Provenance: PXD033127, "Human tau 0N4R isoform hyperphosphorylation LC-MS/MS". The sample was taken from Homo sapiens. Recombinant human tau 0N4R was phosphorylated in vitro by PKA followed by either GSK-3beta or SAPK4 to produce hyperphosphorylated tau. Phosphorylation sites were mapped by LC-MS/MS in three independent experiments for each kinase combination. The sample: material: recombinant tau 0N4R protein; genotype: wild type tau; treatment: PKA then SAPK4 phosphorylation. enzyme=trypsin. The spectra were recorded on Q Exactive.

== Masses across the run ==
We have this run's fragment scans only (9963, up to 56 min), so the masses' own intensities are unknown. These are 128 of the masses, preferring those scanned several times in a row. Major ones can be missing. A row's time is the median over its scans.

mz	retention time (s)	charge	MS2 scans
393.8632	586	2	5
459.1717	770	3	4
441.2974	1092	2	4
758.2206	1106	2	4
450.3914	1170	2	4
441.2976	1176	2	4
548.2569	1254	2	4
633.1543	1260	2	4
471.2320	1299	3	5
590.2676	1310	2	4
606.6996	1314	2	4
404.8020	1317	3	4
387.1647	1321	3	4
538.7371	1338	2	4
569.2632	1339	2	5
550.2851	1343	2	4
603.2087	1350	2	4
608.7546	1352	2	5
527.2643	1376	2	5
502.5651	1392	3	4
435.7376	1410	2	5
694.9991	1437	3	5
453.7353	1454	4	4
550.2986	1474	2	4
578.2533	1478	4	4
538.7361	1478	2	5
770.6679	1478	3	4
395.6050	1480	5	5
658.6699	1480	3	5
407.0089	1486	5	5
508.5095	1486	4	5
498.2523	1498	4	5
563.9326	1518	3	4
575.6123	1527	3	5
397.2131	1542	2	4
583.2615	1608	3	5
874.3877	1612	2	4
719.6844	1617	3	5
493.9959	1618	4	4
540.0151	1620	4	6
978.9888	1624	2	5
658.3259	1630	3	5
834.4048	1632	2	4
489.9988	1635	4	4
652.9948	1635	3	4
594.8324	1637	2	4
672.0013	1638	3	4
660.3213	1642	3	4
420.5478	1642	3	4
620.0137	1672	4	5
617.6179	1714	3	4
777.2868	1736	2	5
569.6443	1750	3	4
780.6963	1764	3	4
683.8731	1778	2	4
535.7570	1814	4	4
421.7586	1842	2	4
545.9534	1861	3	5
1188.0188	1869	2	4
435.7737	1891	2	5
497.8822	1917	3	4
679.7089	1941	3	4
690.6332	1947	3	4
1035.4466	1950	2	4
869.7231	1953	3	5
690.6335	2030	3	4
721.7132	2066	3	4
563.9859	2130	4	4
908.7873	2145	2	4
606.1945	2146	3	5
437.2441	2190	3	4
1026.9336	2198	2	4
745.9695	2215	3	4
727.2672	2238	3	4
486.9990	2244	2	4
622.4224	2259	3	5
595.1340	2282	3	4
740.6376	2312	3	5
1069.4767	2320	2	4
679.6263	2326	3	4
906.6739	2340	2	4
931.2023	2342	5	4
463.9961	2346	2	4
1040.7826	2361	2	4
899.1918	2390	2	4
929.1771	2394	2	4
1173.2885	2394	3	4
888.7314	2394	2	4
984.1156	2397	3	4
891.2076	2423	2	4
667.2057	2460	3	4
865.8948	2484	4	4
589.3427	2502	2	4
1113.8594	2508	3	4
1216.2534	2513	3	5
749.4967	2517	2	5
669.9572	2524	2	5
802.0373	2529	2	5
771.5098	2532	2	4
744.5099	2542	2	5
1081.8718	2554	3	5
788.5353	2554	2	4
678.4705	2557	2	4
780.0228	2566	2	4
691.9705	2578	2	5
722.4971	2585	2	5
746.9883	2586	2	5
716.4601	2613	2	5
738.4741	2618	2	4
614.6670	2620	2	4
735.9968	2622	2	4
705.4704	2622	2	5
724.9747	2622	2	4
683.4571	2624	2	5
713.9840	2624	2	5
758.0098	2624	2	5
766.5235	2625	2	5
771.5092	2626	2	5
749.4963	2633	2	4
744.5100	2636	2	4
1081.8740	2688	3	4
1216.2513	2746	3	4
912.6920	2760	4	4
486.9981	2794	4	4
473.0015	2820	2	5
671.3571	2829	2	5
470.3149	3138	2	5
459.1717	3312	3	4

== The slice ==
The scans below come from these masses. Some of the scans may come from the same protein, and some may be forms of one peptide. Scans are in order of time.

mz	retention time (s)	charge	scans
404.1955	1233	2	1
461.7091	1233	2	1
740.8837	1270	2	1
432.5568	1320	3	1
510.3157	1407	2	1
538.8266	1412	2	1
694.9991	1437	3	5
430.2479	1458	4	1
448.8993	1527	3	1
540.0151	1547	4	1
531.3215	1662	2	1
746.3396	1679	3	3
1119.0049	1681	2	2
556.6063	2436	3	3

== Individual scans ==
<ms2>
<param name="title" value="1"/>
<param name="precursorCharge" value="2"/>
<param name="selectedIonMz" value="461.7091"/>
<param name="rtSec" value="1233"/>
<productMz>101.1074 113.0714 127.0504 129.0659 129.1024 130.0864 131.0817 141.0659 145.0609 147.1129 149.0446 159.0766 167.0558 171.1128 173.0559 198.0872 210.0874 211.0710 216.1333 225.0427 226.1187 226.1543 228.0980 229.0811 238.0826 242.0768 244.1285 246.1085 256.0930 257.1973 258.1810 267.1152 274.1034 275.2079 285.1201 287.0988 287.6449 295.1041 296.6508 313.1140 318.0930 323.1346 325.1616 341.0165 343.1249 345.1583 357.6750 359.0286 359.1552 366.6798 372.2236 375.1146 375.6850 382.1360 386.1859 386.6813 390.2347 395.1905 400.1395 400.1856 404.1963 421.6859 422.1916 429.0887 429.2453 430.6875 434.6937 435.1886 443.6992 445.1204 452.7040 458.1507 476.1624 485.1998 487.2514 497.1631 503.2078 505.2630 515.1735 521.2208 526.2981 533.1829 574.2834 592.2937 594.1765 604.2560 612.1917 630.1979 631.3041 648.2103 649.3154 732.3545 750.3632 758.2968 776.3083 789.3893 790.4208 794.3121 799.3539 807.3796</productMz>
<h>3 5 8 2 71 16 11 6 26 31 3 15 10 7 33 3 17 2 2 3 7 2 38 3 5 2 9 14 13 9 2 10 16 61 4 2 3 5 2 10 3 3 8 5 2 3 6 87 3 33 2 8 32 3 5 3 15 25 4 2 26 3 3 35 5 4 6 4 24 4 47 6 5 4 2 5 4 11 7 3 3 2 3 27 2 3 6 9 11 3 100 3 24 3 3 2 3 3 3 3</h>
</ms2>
Best candidate: DGTGSDDKK
How sure: 0.99
Source protein: Microtubule-associated protein tau (MAPT, P10636)
Peak annotations:
immonium K 101.1074
y(1)-18 129.1024
y(1)-17 130.0864
int. GT-28 131.0817
int. GT-18 141.0659
a(2) 145.0609
y(1) 147.1129
int. GT 159.0766
b(2) 173.0559
y(4)-18^2 244.1285
a(3) 246.1085
b(3)-18 256.0930
y(2)-18 257.1973
y(2)-17 258.1810
b(3) 274.1034
y(2) 275.2079
y(5)-18^2 287.6449
y(5)^2 296.6508
b(4)-18 313.1140
int. SDD 318.0930
y(6)^2 325.1616
int. DDK 359.1552
y(7)-18^2 366.6798
y(3)-18 372.2236
int. GSDD 375.1146
y(7)^2 375.6850
y(3) 390.2347
y(8)-18^2 395.1905
y(8)^2 404.1963
prec-18^2 452.7040
y(4)-18 487.2514
y(4) 505.2630
b(6)-18 515.1735
b(6) 533.1829
y(5)-18 574.2834
y(5) 592.2937
b(7)-18 630.1979
y(6)-18 631.3041
b(7) 648.2103
y(6) 649.3154
y(7)-18 732.3545
y(7) 750.3632
b(8)-18 758.2968
b(8) 776.3083
y(8) 807.3796

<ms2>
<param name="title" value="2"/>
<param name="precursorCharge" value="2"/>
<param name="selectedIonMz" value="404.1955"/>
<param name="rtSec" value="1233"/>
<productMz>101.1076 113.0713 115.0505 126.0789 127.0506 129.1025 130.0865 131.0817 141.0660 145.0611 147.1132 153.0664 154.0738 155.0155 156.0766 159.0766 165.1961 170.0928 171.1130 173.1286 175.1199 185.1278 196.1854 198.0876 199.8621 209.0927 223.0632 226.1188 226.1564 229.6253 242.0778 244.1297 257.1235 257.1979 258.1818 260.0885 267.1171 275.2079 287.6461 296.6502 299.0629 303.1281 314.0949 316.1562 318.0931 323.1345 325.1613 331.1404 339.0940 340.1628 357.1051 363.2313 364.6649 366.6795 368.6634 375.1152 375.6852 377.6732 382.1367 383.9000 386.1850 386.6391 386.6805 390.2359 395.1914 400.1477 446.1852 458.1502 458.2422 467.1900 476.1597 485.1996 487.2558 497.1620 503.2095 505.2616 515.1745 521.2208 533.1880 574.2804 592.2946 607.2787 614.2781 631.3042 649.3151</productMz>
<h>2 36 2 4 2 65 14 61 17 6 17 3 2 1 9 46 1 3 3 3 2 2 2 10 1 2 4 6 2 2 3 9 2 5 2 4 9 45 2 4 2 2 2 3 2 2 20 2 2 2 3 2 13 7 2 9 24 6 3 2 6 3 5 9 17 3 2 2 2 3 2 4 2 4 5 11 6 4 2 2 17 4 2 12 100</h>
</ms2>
Relative to scan 1, this peptide measures about 115.03 Da lighter. Shared peaks include scan 1's y(2), y(3), y(4), y(5), y(5)^2, y(6), y(6)^2 and y(7)^2. Shifted by that mass: scan 1's b(3) to 159.0766 (b(2) here), b(7) to 533.1880 (b(6) here).
Best candidate: GTGSDDKK
How sure: 0.99
Source protein: Microtubule-associated protein tau (MAPT, P10636)
Peak annotations:
immonium K 101.1076
int. GS-18 127.0506
y(1)-18 129.1025
y(1)-17 130.0865
a(2) 131.0817
b(2)-18 141.0660
int. GS 145.0611
y(1) 147.1132
b(2) 159.0766
b(3)-18 198.0876
int. GSD-18 242.0778
y(4)-18^2 244.1297
y(2)-18 257.1979
y(2)-17 258.1818
int. GSD 260.0885
y(2) 275.2079
y(5)-18^2 287.6461
y(5)^2 296.6502
b(4) 303.1281
y(6)-18^2 316.1562
int. SDD 318.0931
y(6)^2 325.1613
b(7)^2 331.1404
y(7)-18^2 366.6795
int. GSDD 375.1152
y(7)^2 375.6852
y(3) 390.2359
prec-18^2 395.1914
b(5)-18 400.1477
int. SDDK 446.1852
y(4)-18 487.2558
y(4) 505.2616
b(6)-18 515.1745
b(6) 533.1880
y(5)-18 574.2804
y(5) 592.2946
y(6)-18 631.3042
y(6) 649.3151

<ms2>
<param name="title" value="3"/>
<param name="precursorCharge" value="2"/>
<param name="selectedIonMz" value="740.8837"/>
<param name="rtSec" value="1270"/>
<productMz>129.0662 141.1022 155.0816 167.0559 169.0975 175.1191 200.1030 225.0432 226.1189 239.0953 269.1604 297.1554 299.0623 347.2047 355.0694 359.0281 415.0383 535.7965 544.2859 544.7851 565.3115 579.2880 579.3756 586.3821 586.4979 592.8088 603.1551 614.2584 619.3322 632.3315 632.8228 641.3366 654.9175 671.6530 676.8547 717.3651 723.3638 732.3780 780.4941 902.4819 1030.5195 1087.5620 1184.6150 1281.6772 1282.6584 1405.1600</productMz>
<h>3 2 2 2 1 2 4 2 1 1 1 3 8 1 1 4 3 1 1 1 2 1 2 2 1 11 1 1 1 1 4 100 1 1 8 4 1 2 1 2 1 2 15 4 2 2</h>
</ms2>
Best candidate: GAAPPGQK(+57.02)GQANATR
How sure: 0.75
Source protein: Microtubule-associated protein tau (MAPT, P10636), if the peptide is right
Peak annotations:
b(2) 129.0662
int. AP-28 141.1022
int. PG 155.0816
int. AP 169.0975
y(1) 175.1191
b(3) 200.1030
a(4) 269.1604
b(4) 297.1554
y(3) 347.2047
y(10)^2 544.2859
y(10)^2 isotope 544.7851
int. PPGQK(+57.02) 565.3115
b(7) 579.2880
y(11)^2 592.8088
y(12)-18^2 632.3315
y(12)-17^2 632.8228
y(12)^2 641.3366
y(13)^2 676.8547
y(7) 717.3651
prec-17^2 732.3780
y(8) 902.4819
y(10) 1087.5620
y(11) 1184.6150
y(12) 1281.6772

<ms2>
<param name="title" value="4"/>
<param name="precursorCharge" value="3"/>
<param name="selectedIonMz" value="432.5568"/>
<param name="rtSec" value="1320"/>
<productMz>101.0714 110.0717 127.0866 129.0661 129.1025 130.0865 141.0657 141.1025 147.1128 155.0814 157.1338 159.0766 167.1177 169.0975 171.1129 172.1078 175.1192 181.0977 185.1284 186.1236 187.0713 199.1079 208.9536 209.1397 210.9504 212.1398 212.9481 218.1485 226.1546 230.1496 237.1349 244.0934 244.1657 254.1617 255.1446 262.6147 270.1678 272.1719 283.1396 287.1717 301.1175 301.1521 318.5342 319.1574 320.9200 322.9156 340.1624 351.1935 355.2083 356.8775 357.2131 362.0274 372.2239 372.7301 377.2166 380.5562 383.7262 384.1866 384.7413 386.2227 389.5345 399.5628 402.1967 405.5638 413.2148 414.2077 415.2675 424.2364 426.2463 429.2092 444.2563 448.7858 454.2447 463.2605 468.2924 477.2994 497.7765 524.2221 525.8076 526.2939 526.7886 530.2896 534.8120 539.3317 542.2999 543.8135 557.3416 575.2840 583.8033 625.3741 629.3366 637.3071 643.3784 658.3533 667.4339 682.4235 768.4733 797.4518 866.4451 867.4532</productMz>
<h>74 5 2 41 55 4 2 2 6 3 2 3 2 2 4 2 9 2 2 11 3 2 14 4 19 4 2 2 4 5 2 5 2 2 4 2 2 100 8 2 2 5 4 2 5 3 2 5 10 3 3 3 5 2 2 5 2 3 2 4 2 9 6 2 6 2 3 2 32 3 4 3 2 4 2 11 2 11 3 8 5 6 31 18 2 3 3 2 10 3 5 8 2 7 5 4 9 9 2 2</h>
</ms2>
Best candidate: GADGKTKIAT(+79.97)PR at M+1
How sure: 0.99
Source protein: Microtubule-associated protein tau (MAPT, P10636)
Peak annotations:
a(2) 101.0714
b(2) 129.0661
int. IA-28 157.1338
int. AD-28 159.0766
y(1) 175.1192
int. IA 185.1284
int. GK 186.1236
int. AD 187.0713
int. KT-18 212.1398
int. KT 230.1496
b(3) 244.0934
y(2)-18 254.1617
y(2)-17 255.1446
y(4)^2 262.6147
y(5)-98^2 270.1678
y(2) 272.1719
int. GKT 287.1717
b(4) 301.1175
int. DGK 301.1521
y(5)^2 319.1574
y(9)^3 351.1935
y(3)-98 355.2083
b(8)-18^2 377.2166
y(7)-98^2 384.7413
b(8)^2 386.2227
y(10)^3 389.5345
prec-98^3 399.5628
int. DGKT 402.1967
y(11)^3 413.2148
int. GKTK 415.2675
y(4)-98 426.2463
b(5) 429.2092
y(8)-98^2 448.7858
b(10)-98^2 463.2605
y(9)-98^2 477.2994
y(8)^2 497.7765
y(4) 524.2221
y(10)-98^2 534.8120
y(5)-98 539.3317
y(10)-17^2 575.2840
y(10)^2 583.8033
y(5) 637.3071
b(7) 658.3533
y(7)-98 768.4733
y(7) 866.4451
y(7) isotope 867.4532

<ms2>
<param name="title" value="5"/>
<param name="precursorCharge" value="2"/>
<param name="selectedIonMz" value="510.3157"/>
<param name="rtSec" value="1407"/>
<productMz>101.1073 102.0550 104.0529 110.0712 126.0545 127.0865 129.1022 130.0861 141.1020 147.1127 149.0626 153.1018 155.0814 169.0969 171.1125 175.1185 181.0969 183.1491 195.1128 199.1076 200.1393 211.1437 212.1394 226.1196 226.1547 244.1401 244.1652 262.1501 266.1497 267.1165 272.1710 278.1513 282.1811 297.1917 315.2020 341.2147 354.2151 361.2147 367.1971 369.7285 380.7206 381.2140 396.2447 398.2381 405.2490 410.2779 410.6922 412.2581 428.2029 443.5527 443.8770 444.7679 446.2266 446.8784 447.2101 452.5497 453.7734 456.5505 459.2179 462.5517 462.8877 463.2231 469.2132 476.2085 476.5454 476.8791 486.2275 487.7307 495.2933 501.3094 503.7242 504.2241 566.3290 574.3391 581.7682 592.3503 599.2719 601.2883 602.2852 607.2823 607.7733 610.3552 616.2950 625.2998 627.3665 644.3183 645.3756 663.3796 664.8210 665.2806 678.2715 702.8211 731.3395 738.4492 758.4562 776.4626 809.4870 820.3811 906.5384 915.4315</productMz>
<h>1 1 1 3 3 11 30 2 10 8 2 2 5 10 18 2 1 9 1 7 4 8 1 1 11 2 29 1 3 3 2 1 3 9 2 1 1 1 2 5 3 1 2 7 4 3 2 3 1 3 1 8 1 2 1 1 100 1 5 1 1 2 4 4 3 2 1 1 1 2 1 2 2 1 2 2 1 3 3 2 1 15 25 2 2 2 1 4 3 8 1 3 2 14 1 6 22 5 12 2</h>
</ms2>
Best candidate: IPAKTPPAPK
How sure: 0.98
Source protein: Microtubule-associated protein tau (MAPT, P10636)
Peak annotations:
immonium K 101.1073
y(1)-18 129.1022
y(1)-17 130.0861
int. PA-28 141.1020
y(1) 147.1127
int. PA 169.0969
int. TP-28 171.1125
int. TP-18 181.0969
a(2) 183.1491
int. PP 195.1128
int. TP 199.1076
int. AK 200.1393
b(2) 211.1437
y(2)-18 226.1547
y(2) 244.1652
int. PPA 266.1497
b(3) 282.1811
y(3)-18 297.1917
y(3) 315.2020
y(7)-17^2 361.2147
int. TPPA 367.1971
y(7)^2 369.7285
y(8)-18^2 396.2447
int. PAKT 398.2381
y(8)^2 405.2490
b(4) 410.2779
y(4) 412.2581
y(9)-18^2 444.7679
y(9)^2 453.7734
int. PAKTP 495.2933
prec-18^2 501.3094
y(6)-18 592.3503
y(6) 610.3552
y(7) 738.4492
b(8)-18 758.4562
b(8) 776.4626
y(8) 809.4870
y(9) 906.5384

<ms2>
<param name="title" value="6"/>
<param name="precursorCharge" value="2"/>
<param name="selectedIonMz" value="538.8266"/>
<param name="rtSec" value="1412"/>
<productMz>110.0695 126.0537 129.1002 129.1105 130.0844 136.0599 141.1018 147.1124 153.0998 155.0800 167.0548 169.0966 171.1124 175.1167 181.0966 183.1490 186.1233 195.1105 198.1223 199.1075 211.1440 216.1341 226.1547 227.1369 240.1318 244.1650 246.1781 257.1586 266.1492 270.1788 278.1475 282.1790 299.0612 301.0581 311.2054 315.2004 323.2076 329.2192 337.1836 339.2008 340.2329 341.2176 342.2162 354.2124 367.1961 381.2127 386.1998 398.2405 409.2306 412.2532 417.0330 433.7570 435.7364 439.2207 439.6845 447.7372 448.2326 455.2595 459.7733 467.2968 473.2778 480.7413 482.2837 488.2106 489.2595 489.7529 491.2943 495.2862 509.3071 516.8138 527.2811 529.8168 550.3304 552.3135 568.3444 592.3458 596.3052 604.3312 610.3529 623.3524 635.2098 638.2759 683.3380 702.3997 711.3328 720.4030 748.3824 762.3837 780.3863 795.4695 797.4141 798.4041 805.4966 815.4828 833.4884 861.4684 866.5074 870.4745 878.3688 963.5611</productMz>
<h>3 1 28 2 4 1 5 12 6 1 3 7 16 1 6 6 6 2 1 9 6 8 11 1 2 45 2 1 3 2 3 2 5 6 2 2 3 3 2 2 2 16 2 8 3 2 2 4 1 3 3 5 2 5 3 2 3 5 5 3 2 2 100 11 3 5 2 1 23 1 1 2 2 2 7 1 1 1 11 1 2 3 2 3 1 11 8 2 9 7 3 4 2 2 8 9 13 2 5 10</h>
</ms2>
Relative to scan 5, this peptide measures about 57.02 Da heavier. Shared peaks include that scan's b(2), b(3), y(1), y(2), y(3), y(4) and y(6). Moved by the same mass, divided by the ion's charge: that scan's b(4) to 467.2968, b(8) to 833.4884, y(7) to 795.4695, y(7)^2 to 398.2405, y(8) to 866.5074.
Best candidate: IPAK(+57.02)TPPAPK
How sure: 0.90
Source protein: Microtubule-associated protein tau (MAPT, P10636)
Peak annotations:
y(1)-18 129.1002
y(1)-17 130.0844
int. PA-28 141.1018
y(1) 147.1124
int. PA 169.0966
int. TP-28 171.1124
int. TP-18 181.0966
a(2) 183.1490
int. PP 195.1105
int. TP 199.1075
b(2) 211.1440
y(2)-18 226.1547
y(2)-17 227.1369
y(2) 244.1650
int. AK(+57.02) 257.1586
int. PPA 266.1492
b(3) 282.1790
y(3) 315.2004
int. PAK(+57.02) 354.2124
int. TPPA 367.1961
y(7)^2 398.2405
y(4) 412.2532
y(8)^2 433.7570
int. PAK(+57.02)T 455.2595
b(4) 467.2968
y(9)-18^2 473.2778
y(9)^2 482.2837
y(5) 509.3071
prec-18^2 529.8168
b(5)-18 550.3304
int. PAK(+57.02)TP 552.3135
b(5) 568.3444
y(6)-18 592.3458
y(6) 610.3529
y(7) 795.4695
a(8) 805.4966
b(8)-18 815.4828
b(8) 833.4884
y(8) 866.5074
y(9) 963.5611

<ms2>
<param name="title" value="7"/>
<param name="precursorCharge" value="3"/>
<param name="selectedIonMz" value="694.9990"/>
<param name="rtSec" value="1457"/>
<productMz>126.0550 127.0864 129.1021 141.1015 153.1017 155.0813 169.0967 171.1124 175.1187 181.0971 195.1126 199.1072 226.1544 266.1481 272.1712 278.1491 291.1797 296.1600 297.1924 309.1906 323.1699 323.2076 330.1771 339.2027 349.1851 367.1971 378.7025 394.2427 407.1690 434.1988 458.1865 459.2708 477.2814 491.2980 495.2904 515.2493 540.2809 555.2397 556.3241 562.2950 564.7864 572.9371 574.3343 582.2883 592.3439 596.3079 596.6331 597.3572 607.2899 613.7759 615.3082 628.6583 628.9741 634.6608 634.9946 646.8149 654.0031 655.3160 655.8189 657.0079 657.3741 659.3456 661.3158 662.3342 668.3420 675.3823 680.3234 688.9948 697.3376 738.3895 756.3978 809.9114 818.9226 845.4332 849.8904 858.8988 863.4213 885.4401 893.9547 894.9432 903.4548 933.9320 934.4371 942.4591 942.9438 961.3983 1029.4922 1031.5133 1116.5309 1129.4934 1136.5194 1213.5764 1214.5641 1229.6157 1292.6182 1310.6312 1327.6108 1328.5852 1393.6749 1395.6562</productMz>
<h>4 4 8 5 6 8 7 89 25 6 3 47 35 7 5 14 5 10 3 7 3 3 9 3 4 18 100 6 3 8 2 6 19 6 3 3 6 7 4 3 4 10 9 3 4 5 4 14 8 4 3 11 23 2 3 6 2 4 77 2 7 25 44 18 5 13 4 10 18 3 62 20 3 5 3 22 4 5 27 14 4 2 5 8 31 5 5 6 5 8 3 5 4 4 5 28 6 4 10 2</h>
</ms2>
Best candidate: TPPAPKT(+79.97)PPSSGEPPKSGDR
How sure: 0.99
Source protein: Microtubule-associated protein tau (MAPT, P10636)
Peak annotations:
int. PA-28 141.1015
int. PA 169.0967
a(2) 171.1124
y(1) 175.1187
b(2)-18 181.0971
int. PP 195.1126
b(2) 199.1072
int. PK 226.1544
int. PPA 266.1481
b(3)-18 278.1491
b(3) 296.1600
int. APK 297.1924
int. PPK 323.2076
y(6)^2 330.1771
a(4) 339.2027
b(4)-18 349.1851
b(4) 367.1971
y(7)^2 378.7025
int. PAPK 394.2427
int. PKT(+79.97) 407.1690
y(4) 434.1988
int. PSSGE 458.1865
int. PPAPK 491.2980
y(10)^2 515.2493
int. PPSSGE 555.2397
y(5) 562.2950
b(6)-18 574.3343
int. PPKSGD 582.2883
b(6) 592.3439
y(12)^2 607.2899
b(13)-98^2 615.3082
y(13)-18^2 646.8149
y(13)^2 655.8189
y(6) 659.3456
y(19)^3 661.3158
prec-98^3 662.3342
b(7)-98 675.3823
prec-18^3 688.9948
y(14)-98^2 697.3376
y(7)-18 738.3895
y(7) 756.3978
y(16)-98^2 809.9114
y(17)-98^2 845.4332
y(16)-18^2 849.8904
y(16)^2 858.8988
y(8) 885.4401
y(18)-98^2 893.9547
y(18)-18^2 933.9320
y(18)-17^2 934.4371
y(9) 942.4591
y(18)^2 942.9438
y(10) 1029.4922
y(11) 1116.5309
y(12) 1213.5764
b(13)-98 1229.6157
y(13)-18 1292.6182
y(13) 1310.6312
y(14)-98 1393.6749

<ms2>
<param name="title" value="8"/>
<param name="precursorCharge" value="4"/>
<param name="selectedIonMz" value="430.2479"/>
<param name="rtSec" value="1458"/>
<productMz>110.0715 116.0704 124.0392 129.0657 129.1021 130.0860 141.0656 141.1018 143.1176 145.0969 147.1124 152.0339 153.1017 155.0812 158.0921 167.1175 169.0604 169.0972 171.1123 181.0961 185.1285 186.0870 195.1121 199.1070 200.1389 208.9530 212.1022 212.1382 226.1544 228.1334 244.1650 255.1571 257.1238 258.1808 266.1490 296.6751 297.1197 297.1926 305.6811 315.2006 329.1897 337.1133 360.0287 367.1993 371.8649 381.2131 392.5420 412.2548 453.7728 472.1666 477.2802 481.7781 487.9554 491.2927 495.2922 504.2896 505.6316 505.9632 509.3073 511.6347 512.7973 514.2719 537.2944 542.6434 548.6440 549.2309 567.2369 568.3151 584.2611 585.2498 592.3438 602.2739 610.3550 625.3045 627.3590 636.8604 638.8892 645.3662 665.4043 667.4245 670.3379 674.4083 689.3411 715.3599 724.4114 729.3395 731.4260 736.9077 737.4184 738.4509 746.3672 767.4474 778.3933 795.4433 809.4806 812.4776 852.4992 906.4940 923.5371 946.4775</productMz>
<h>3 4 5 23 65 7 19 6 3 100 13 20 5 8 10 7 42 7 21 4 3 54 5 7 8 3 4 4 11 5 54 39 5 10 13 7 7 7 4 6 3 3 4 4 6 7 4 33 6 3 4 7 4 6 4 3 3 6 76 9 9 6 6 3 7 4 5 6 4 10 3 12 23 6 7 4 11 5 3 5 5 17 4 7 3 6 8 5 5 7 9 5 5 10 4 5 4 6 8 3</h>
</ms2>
Relative to scan 6, this peptide measures about 641.32 Da heavier. Recurring here: scan 6's y(1), y(2), y(3), y(4), y(5) and y(6).
Best candidate: GQANATRIPAKTPPAPK
How sure: 0.99
Source protein: Microtubule-associated protein tau (MAPT, P10636)
Peak annotations:
y(1)-18 129.1021
y(1)-17 130.0860
int. PA-28 141.1018
y(1) 147.1124
a(2) 158.0921
int. PP-28 167.1175
b(2)-17 169.0604
int. PA 169.0972
int. TP-28 171.1123
int. TP-18 181.0961
b(2) 186.0870
int. PP 195.1121
int. TP 199.1070
int. AK 200.1389
y(2)-18 226.1544
y(2) 244.1650
y(5)^2 255.1571
b(3) 257.1238
int. PPA 266.1490
y(6)-18^2 296.6751
y(3)-18 297.1926
y(6)^2 305.6811
y(3) 315.2006
int. ATR 329.1897
int. TPPA 367.1993
y(4) 412.2548
y(9)^2 453.7728
y(14)^3 487.9554
int. PAKTP 495.2922
y(5) 509.3073
y(15)^3 511.6347
y(6)-18 592.3438
y(6) 610.3550
y(12)^2 638.8892
y(13)-18^2 665.4043
y(13)^2 674.4083
y(14)^2 731.4260
y(7) 738.4509
y(8) 809.4806

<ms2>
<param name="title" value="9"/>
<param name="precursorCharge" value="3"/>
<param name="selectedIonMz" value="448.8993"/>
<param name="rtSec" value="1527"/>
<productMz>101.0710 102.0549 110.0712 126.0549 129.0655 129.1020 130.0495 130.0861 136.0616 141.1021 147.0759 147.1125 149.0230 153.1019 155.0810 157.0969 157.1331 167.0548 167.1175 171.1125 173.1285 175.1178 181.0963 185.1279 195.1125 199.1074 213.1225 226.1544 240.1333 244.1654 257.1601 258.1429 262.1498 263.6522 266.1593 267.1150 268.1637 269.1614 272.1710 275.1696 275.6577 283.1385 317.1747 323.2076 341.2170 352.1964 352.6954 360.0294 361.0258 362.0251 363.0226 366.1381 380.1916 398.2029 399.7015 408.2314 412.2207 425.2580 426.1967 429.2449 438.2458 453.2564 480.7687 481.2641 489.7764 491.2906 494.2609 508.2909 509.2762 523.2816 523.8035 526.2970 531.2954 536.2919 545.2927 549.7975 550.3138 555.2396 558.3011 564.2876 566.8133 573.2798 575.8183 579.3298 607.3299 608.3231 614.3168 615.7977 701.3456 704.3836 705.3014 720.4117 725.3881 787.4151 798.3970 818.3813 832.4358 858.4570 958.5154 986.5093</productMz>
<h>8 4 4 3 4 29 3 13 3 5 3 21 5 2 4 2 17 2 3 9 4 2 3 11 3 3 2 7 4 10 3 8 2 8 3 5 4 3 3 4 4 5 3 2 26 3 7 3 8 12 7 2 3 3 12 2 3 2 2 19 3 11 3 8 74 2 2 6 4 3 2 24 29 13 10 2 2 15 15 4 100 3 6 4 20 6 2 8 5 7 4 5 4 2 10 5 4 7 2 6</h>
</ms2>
Best candidate: IAT(+79.97)PRGAAPPGQK at M+1
How sure: 0.99
Source protein: Microtubule-associated protein tau (MAPT, P10636)
Peak annotations:
immonium Q 101.0710
int. GA 129.0655
y(1)-18 129.1020
y(1)-17 130.0861
y(1) 147.1125
int. PG 155.0810
a(2) 157.1331
b(2)-18 167.1175
b(2) 185.1279
int. PP 195.1125
int. AAP 240.1333
y(2)-18 257.1601
y(2)-17 258.1429
y(5)^2 263.6522
b(3)-98 268.1637
y(2) 275.1696
int. PGQ 283.1385
b(3) 366.1381
int. PPGQ 380.1916
y(4)-17 412.2207
y(4) 429.2449
int. PRGAA 453.2564
y(10)-17^2 481.2641
y(10)^2 489.7764
y(5) 526.2970
y(11)-98^2 531.2954
y(12)-98^2 566.8133
y(12)^2 615.7977
b(8)-98 720.4117
y(8) 725.3881
b(8) 818.3813

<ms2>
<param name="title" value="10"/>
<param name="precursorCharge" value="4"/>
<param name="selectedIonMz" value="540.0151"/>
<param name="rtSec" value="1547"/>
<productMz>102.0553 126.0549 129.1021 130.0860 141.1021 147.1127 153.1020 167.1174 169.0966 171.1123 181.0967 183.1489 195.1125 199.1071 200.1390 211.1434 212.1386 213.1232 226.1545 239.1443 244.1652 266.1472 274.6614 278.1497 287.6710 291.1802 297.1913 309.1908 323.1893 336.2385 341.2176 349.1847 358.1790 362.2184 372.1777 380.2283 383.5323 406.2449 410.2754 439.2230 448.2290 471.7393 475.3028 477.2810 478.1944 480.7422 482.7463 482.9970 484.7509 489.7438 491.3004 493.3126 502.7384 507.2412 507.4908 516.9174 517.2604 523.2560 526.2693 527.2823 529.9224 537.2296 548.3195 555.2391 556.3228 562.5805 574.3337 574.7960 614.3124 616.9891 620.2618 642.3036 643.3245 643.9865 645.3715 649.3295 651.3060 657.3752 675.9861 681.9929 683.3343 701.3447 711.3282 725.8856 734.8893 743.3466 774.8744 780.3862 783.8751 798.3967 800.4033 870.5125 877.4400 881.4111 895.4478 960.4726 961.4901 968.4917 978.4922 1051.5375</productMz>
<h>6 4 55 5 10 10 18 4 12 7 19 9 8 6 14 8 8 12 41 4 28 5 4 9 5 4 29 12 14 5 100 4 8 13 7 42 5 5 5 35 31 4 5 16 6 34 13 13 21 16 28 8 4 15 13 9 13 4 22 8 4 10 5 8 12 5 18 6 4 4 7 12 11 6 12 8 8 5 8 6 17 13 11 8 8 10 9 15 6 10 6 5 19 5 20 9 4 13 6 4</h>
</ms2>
Against scan 6, the neutral mass is about 1080.39 Da heavier. The peaks in common include scan 6's b(2), y(1) and y(2).
Best candidate: IPAKT(+79.97)PPAPKT(+79.97)PPSSGEPPK
How sure: 0.99
Source protein: Microtubule-associated protein tau (MAPT, P10636)
Peak annotations:
immonium E 102.0553
y(1)-18 129.1021
y(1)-17 130.0860
y(1) 147.1127
y(3)^2 171.1123
a(2) 183.1489
b(2) 211.1434
y(2)-18 226.1545
y(2) 244.1652
int. PPA 266.1472
int. PAK 297.1913
y(3) 341.2176
b(4) 410.2754
y(9)-18^2 439.2230
y(9)^2 448.2290
y(10)-98^2 489.7438
b(5)-98 493.3126
y(5) 527.2823
int. PPSSGE 555.2391
y(6) 614.3124
y(12)-18^2 642.3036
y(12)^2 651.3060
y(19)^3 681.9929
y(7)-18 683.3343
y(7) 701.3447
y(15)-98^2 734.8893
y(15)-18^2 774.8744
y(8)-18 780.3862
y(15)^2 783.8751
y(8) 798.3967
y(9)-18 877.4400
y(9) 895.4478
y(10)-98 978.4922

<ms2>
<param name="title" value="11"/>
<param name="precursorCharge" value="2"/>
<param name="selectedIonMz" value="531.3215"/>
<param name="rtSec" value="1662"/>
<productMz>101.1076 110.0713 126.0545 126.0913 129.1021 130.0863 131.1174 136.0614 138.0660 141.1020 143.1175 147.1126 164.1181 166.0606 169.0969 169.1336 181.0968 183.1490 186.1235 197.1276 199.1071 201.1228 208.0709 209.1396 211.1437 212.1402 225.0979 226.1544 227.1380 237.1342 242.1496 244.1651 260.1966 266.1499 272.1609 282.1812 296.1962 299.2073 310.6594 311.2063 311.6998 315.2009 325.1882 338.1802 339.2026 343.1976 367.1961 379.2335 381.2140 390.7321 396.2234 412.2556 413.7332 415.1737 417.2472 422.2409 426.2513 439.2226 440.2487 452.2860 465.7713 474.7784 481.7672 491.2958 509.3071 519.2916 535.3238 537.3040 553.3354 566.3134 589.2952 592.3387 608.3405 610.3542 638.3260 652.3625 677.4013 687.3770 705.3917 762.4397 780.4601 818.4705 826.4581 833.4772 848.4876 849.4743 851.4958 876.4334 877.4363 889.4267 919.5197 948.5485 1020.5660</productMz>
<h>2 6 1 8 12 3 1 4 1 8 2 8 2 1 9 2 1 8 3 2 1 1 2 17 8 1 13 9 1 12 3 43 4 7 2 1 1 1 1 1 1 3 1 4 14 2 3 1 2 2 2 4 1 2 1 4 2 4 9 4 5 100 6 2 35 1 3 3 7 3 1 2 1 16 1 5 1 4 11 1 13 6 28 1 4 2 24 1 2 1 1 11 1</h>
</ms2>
Against scan 6, the neutral mass is about 15.01 Da lighter. Recurring here: scan 6's b(2), b(3), y(1), y(2), y(3), y(4), y(5) and y(6). Moved by the same mass, divided by the ion's charge: that scan's b(4) to 452.2860, b(5) to 553.3354, b(8) to 818.4705, y(7) to 780.4601, y(7)^2 to 390.7321.
Best candidate: IPAK(+42.01)TPPAPK
How sure: 0.90
Source protein: Microtubule-associated protein tau (MAPT, P10636)
Peak annotations:
immonium K 101.1076
immonium K(ac)-17 126.0913
y(1)-18 129.1021
y(1)-17 130.0863
int. PA-28 141.1020
immonium K(ac) 143.1175
y(1) 147.1126
int. PA 169.0969
int. TP-18 181.0968
a(2) 183.1490
int. TP 199.1071
b(2) 211.1437
y(2)-18 226.1544
y(2)-17 227.1380
int. AK(+42.01) 242.1496
y(2) 244.1651
int. PPA 266.1499
int. K(+42.01)T 272.1609
b(3) 282.1812
y(3) 315.2009
int. AK(+42.01)T-18 325.1882
int. PAK(+42.01) 339.2026
int. AK(+42.01)T 343.1976
int. TPPA 367.1961
y(7)^2 390.7321
y(4) 412.2556
y(8)-18^2 417.2472
y(8)^2 426.2513
int. PAK(+42.01)T 440.2487
b(4) 452.2860
y(9)-18^2 465.7713
y(9)^2 474.7784
y(5) 509.3071
b(5)-18 535.3238
int. PAK(+42.01)TP 537.3040
b(5) 553.3354
y(6)-18 592.3387
y(6) 610.3542
y(7) 780.4601
b(8) 818.4705
y(8) 851.4958
y(9) 948.5485

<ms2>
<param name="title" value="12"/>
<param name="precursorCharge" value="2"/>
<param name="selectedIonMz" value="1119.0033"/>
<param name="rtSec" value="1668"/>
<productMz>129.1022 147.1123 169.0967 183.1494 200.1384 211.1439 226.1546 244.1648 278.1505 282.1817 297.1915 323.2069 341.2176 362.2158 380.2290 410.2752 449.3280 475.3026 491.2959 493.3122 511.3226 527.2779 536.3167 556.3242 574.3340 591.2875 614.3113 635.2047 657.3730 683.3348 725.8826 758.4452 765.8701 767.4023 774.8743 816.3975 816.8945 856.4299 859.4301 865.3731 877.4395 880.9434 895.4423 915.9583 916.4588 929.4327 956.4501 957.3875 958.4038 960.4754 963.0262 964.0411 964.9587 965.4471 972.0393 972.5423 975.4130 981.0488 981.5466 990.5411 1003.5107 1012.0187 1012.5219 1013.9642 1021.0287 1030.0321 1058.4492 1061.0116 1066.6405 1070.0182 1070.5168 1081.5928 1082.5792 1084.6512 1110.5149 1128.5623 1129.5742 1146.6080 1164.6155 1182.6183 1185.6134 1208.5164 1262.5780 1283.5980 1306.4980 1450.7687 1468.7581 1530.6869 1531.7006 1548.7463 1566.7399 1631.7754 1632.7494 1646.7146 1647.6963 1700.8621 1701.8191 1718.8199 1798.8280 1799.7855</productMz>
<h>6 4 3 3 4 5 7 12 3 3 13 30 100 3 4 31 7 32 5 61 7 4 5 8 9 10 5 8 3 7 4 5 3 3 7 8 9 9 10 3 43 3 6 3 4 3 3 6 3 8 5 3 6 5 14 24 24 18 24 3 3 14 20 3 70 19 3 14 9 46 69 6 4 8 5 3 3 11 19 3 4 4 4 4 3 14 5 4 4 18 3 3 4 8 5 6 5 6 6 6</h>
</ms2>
Against scan 10, this peptide measures about 79.96 Da heavier. Shared peaks include that scan's b(2), b(4), y(1), y(2), y(3), y(5) and y(6). Shifted by that mass: scan 10's y(9) to 975.4130.
Best candidate: IPAKT(+79.97)PPAPKT(+79.97)PPS(+79.97)SGEPPK
How sure: 0.95
Source protein: Microtubule-associated protein tau (MAPT, P10636)
Peak annotations:
y(1)-18 129.1022
y(1) 147.1123
int. PA 169.0967
a(2) 183.1494
int. AK 200.1384
b(2) 211.1439
y(2)-18 226.1546
y(2) 244.1648
b(3) 282.1817
int. PAK 297.1915
y(3)-18 323.2069
y(3) 341.2176
b(4) 410.2752
int. PPAPK 491.2959
b(5)-98 493.3122
y(5) 527.2779
b(5) 591.2875
y(6) 614.3113
int. PPS(+79.97)SGE 635.2047
y(7)-98 683.3348
b(8)-98 758.4452
y(15)-98^2 774.8743
b(8) 856.4299
y(16)-98^2 865.3731
y(9)-98 877.4395
y(17)-98^2 929.4327
y(9) 975.4130
y(10)-98 1058.4492
prec-98^2 1070.0182
prec-98^2 isotope 1070.5168
b(11)-98 1164.6155
b(11) 1262.5780
y(12)-98 1283.5980
y(15)-98 1548.7463
y(15) 1646.7146
b(17)-98 1798.8280

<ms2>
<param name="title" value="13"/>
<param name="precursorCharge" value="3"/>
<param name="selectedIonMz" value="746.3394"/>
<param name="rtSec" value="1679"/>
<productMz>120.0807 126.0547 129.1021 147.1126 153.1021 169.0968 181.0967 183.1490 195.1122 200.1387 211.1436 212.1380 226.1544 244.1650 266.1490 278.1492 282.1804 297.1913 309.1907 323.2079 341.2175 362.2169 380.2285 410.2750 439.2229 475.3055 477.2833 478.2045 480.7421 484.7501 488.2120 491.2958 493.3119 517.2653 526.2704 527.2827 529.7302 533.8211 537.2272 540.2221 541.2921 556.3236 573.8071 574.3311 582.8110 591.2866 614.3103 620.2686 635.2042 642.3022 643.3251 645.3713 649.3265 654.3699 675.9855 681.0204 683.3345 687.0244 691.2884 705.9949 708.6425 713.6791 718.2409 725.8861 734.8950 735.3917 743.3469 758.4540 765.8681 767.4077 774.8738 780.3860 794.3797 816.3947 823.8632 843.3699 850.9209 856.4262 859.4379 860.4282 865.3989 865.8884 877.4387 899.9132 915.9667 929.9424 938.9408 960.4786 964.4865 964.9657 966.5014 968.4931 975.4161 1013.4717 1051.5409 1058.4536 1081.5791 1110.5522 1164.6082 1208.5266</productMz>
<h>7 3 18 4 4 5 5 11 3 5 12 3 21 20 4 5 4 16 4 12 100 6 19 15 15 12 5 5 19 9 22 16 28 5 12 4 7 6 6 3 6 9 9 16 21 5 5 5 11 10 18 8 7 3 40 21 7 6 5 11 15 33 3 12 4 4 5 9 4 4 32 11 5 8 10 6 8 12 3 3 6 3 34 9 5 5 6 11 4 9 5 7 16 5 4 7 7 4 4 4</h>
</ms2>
The same neutral mass as scan 12, at another charge and at about the same time. Shared peaks include scan 12's b(5), b(8), y(1), y(2), y(3), y(5), y(6) and y(9).
Best candidate: IPAKT(+79.97)PPAPKT(+79.97)PPS(+79.97)SGEPPK
How sure: 0.95
Could also be: IPAKT(+79.97)PPAPKT(+79.97)PPSS(+79.97)GEPPK, 0.05
Localization is not certain.
Source protein: Microtubule-associated protein tau (MAPT, P10636)
Peak annotations, taking the likeliest candidate:
y(1)-18 129.1021
y(1) 147.1126
int. PA 169.0968
a(2) 183.1490
int. PP 195.1122
int. AK 200.1387
b(2) 211.1436
y(2)-18 226.1544
y(2) 244.1650
int. PPA 266.1490
b(3) 282.1804
int. PAK 297.1913
y(3)-18 323.2079
y(3) 341.2175
b(4) 410.2750
y(9)-98^2 439.2229
int. PAKT(+79.97) 478.2045
y(9)^2 488.2120
int. PPAPK 491.2958
b(5)-98 493.3119
y(5) 527.2827
y(10)-98^2 529.7302
b(10)^2 541.2921
b(11)-98^2 582.8110
b(5) 591.2866
y(6) 614.3103
int. PPS(+79.97)SGE 635.2042
y(12)-98^2 642.3022
y(7)-98 683.3345
y(12)^2 691.2884
y(19)^3 708.6425
prec-98^3 713.6791
b(8)-98 758.4540
y(15)-98^2 774.8738
y(8)-98 780.3860
y(15)^2 823.8632
b(8) 856.4262
y(9)-98 877.4387
b(17)-98^2 899.9132
y(9) 975.4161
y(19)-98^2 1013.4717
y(10)-98 1058.4536
b(10) 1081.5791
b(11)-98 1164.6082

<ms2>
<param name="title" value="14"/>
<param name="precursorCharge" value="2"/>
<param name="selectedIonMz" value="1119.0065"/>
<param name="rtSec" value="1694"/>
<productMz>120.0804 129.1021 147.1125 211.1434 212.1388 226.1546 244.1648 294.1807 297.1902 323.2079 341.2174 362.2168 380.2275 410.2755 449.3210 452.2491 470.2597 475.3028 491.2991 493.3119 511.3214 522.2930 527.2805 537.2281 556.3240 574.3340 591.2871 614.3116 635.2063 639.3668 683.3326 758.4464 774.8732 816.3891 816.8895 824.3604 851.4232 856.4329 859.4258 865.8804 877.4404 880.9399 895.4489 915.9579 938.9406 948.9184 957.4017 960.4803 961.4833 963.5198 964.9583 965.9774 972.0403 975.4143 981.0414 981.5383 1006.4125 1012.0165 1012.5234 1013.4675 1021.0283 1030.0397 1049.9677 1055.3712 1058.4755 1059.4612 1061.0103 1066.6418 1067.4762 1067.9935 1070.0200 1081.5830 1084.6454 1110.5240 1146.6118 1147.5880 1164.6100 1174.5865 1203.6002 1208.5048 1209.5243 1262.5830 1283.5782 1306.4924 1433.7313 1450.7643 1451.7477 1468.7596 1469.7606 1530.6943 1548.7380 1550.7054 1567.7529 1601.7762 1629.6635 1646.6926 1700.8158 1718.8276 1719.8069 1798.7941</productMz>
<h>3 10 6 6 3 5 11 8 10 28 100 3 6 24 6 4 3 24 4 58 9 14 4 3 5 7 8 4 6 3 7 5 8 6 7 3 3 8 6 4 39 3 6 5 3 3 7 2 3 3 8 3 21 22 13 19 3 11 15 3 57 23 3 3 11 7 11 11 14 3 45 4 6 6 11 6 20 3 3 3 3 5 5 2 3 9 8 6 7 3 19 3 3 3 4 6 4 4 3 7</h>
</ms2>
The same neutral mass as scan 13, in a different charge state and at about the same time. The peaks in common include scan 13's b(8), b(10), y(1), y(2), y(3), y(5), y(6) and y(9).
Best candidate: IPAKT(+79.97)PPAPKT(+79.97)PPS(+79.97)SGEPPK
How sure: 0.95
Source protein: Microtubule-associated protein tau (MAPT, P10636)
Peak annotations:
y(1)-18 129.1021
y(1) 147.1125
b(2) 211.1434
y(2)-18 226.1546
y(2) 244.1648
int. PAK 297.1902
y(3)-18 323.2079
y(3) 341.2174
b(4) 410.2755
y(4)-18 452.2491
y(4) 470.2597
int. PPAPK 491.2991
b(5)-98 493.3119
y(5) 527.2805
b(5) 591.2871
y(6) 614.3116
int. PPS(+79.97)SGE 635.2063
y(7)-98 683.3326
b(8)-98 758.4464
y(15)-98^2 774.8732
b(8) 856.4329
y(9)-98 877.4404
y(9)-18 957.4017
y(9) 975.4143
y(19)-98^2 1013.4675
prec-98^2 1070.0200
b(10) 1081.5830
b(11)-98 1164.6100
b(11) 1262.5830
y(15)-98 1548.7380

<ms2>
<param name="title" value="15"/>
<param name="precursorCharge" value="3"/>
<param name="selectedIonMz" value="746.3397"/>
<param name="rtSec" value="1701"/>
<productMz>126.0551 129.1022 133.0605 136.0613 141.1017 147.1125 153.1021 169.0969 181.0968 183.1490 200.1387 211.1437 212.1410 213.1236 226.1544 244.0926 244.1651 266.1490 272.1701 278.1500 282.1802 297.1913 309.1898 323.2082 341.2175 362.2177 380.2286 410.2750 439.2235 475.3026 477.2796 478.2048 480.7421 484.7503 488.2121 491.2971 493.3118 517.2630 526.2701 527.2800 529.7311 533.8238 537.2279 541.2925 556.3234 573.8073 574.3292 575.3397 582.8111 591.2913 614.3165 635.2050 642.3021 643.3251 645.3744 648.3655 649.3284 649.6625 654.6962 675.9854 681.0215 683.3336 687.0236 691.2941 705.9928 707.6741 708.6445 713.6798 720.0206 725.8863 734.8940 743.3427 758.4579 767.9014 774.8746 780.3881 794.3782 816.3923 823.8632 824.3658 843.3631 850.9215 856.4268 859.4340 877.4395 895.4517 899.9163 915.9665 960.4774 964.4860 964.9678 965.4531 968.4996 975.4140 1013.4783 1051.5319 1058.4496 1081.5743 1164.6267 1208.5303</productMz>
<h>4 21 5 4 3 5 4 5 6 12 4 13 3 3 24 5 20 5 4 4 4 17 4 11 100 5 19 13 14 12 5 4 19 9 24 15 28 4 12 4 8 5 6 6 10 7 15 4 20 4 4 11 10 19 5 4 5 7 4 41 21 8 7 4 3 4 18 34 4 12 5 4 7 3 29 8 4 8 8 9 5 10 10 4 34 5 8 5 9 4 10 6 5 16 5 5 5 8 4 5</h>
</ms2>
The same precursor as scan 13 and at about the same time. Recurring here: that scan's y(3), y(5), y(6), y(9), y(9)^2, y(12)^2, y(15)^2 and y(19)^3.
Best candidate: IPAKT(+79.97)PPAPKT(+79.97)PPS(+79.97)SGEPPK
How sure: 0.90
Could also be: IPAKT(+79.97)PPAPKT(+79.97)PPSS(+79.97)GEPPK, 0.05
Localization is not certain.
Source protein: Microtubule-associated protein tau (MAPT, P10636)
Peak annotations, taking the likeliest candidate:
y(1)-18 129.1022
int. PA-28 141.1017
y(1) 147.1125
int. PA 169.0969
a(2) 183.1490
int. AK 200.1387
b(2) 211.1437
y(2)-18 226.1544
y(2) 244.1651
int. PPA 266.1490
b(3) 282.1802
int. PAK 297.1913
y(3)-18 323.2082
y(3) 341.2175
b(4) 410.2750
y(9)-98^2 439.2235
int. PAKT(+79.97) 478.2048
y(9)^2 488.2121
int. PPAPK 491.2971
b(5)-98 493.3118
y(5) 527.2800
y(10)-98^2 529.7311
b(10)^2 541.2925
b(11)-98^2 582.8111
b(5) 591.2913
y(6) 614.3165
int. PPS(+79.97)SGE 635.2050
y(12)-98^2 642.3021
y(7)-98 683.3336
y(12)^2 691.2941
y(19)^3 708.6445
prec-98^3 713.6798
b(8)-98 758.4579
y(15)-98^2 774.8746
y(8)-98 780.3881
y(15)^2 823.8632
y(15)^2 isotope 824.3658
b(8) 856.4268
y(9)-98 877.4395
b(17)-98^2 899.9163
y(9) 975.4140
y(19)-98^2 1013.4783
y(10)-98 1058.4496
b(10) 1081.5743

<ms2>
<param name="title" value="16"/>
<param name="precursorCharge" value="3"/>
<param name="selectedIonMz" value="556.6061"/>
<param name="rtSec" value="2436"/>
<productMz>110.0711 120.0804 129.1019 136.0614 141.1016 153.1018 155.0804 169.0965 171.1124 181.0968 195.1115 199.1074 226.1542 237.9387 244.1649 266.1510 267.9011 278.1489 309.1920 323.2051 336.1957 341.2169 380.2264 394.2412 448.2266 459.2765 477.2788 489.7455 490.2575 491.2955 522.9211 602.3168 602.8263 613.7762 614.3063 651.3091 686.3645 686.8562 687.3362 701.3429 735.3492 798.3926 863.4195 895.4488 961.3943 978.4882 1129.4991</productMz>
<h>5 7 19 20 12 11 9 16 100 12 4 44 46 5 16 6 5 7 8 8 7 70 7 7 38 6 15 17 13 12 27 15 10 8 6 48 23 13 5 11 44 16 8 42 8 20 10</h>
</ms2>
Relative to scan 7, this peptide measures about 415.18 Da lighter. Recurring here: that scan's b(2). Shifted by that mass, divided by the ion's charge: that scan's y(6) to 244.1649 (y(2) here), y(7) to 341.2169 (y(3) here), y(7)^2 to 171.1124 (y(3)^2 here), y(10) to 614.3063 (y(6) here), y(11) to 701.3429 (y(7) here).
Best candidate: TPPAPKT(+79.97)PPSSGEPPK
How sure: 0.99
Source protein: Microtubule-associated protein tau (MAPT, P10636)
Peak annotations:
y(1)-18 129.1019
int. PA-28 141.1016
int. PA 169.0965
y(3)^2 171.1124
b(2)-18 181.0968
int. PP 195.1115
b(2) 199.1074
y(2)-18 226.1542
y(2) 244.1649
int. PPA 266.1510
b(3)-18 278.1489
y(3)-18 323.2051
y(3) 341.2169
int. PAPK 394.2412
y(9)^2 448.2266
y(10)-98^2 489.7455
int. PPAPK 491.2955
y(15)^3 522.9211
y(12)-98^2 602.3168
y(6) 614.3063
y(12)^2 651.3091
y(14)-98^2 686.3645
y(7) 701.3429
y(14)^2 735.3492
y(8) 798.3926
y(9) 895.4488
y(10)-98 978.4882

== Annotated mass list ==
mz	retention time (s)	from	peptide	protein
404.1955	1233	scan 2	GTGSDDKK	MAPT
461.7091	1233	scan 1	DGTGSDDKK	MAPT
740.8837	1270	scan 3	GAAPPGQK(+57.02)GQANATR (uncertain)	MAPT, if the peptide is right
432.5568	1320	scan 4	GADGKTKIAT(+79.97)PR at M+1	MAPT
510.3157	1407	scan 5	IPAKTPPAPK	MAPT
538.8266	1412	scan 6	IPAK(+57.02)TPPAPK	MAPT
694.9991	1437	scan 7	TPPAPKT(+79.97)PPSSGEPPKSGDR	MAPT
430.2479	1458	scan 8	GQANATRIPAKTPPAPK	MAPT
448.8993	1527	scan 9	IAT(+79.97)PRGAAPPGQK at M+1	MAPT
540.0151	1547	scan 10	IPAKT(+79.97)PPAPKT(+79.97)PPSSGEPPK	MAPT
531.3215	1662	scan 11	IPAK(+42.01)TPPAPK	MAPT
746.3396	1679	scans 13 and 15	IPAKT(+79.97)PPAPKT(+79.97)PPS(+79.97)SGEPPK (site uncertain)	MAPT
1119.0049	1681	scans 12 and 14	IPAKT(+79.97)PPAPKT(+79.97)PPS(+79.97)SGEPPK	MAPT
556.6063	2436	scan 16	TPPAPKT(+79.97)PPSSGEPPK	MAPT

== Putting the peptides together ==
- Scans 1, 2, 4, 5, 6, 7, 8, 9, 10, 11, 12, 13, 14, 15 and 16: 9 peptides of Microtubule-associated protein tau (MAPT, P10636). These scans cover residues 384-392 and 461-511 of its 758 residues. Scan 3 may belong here too.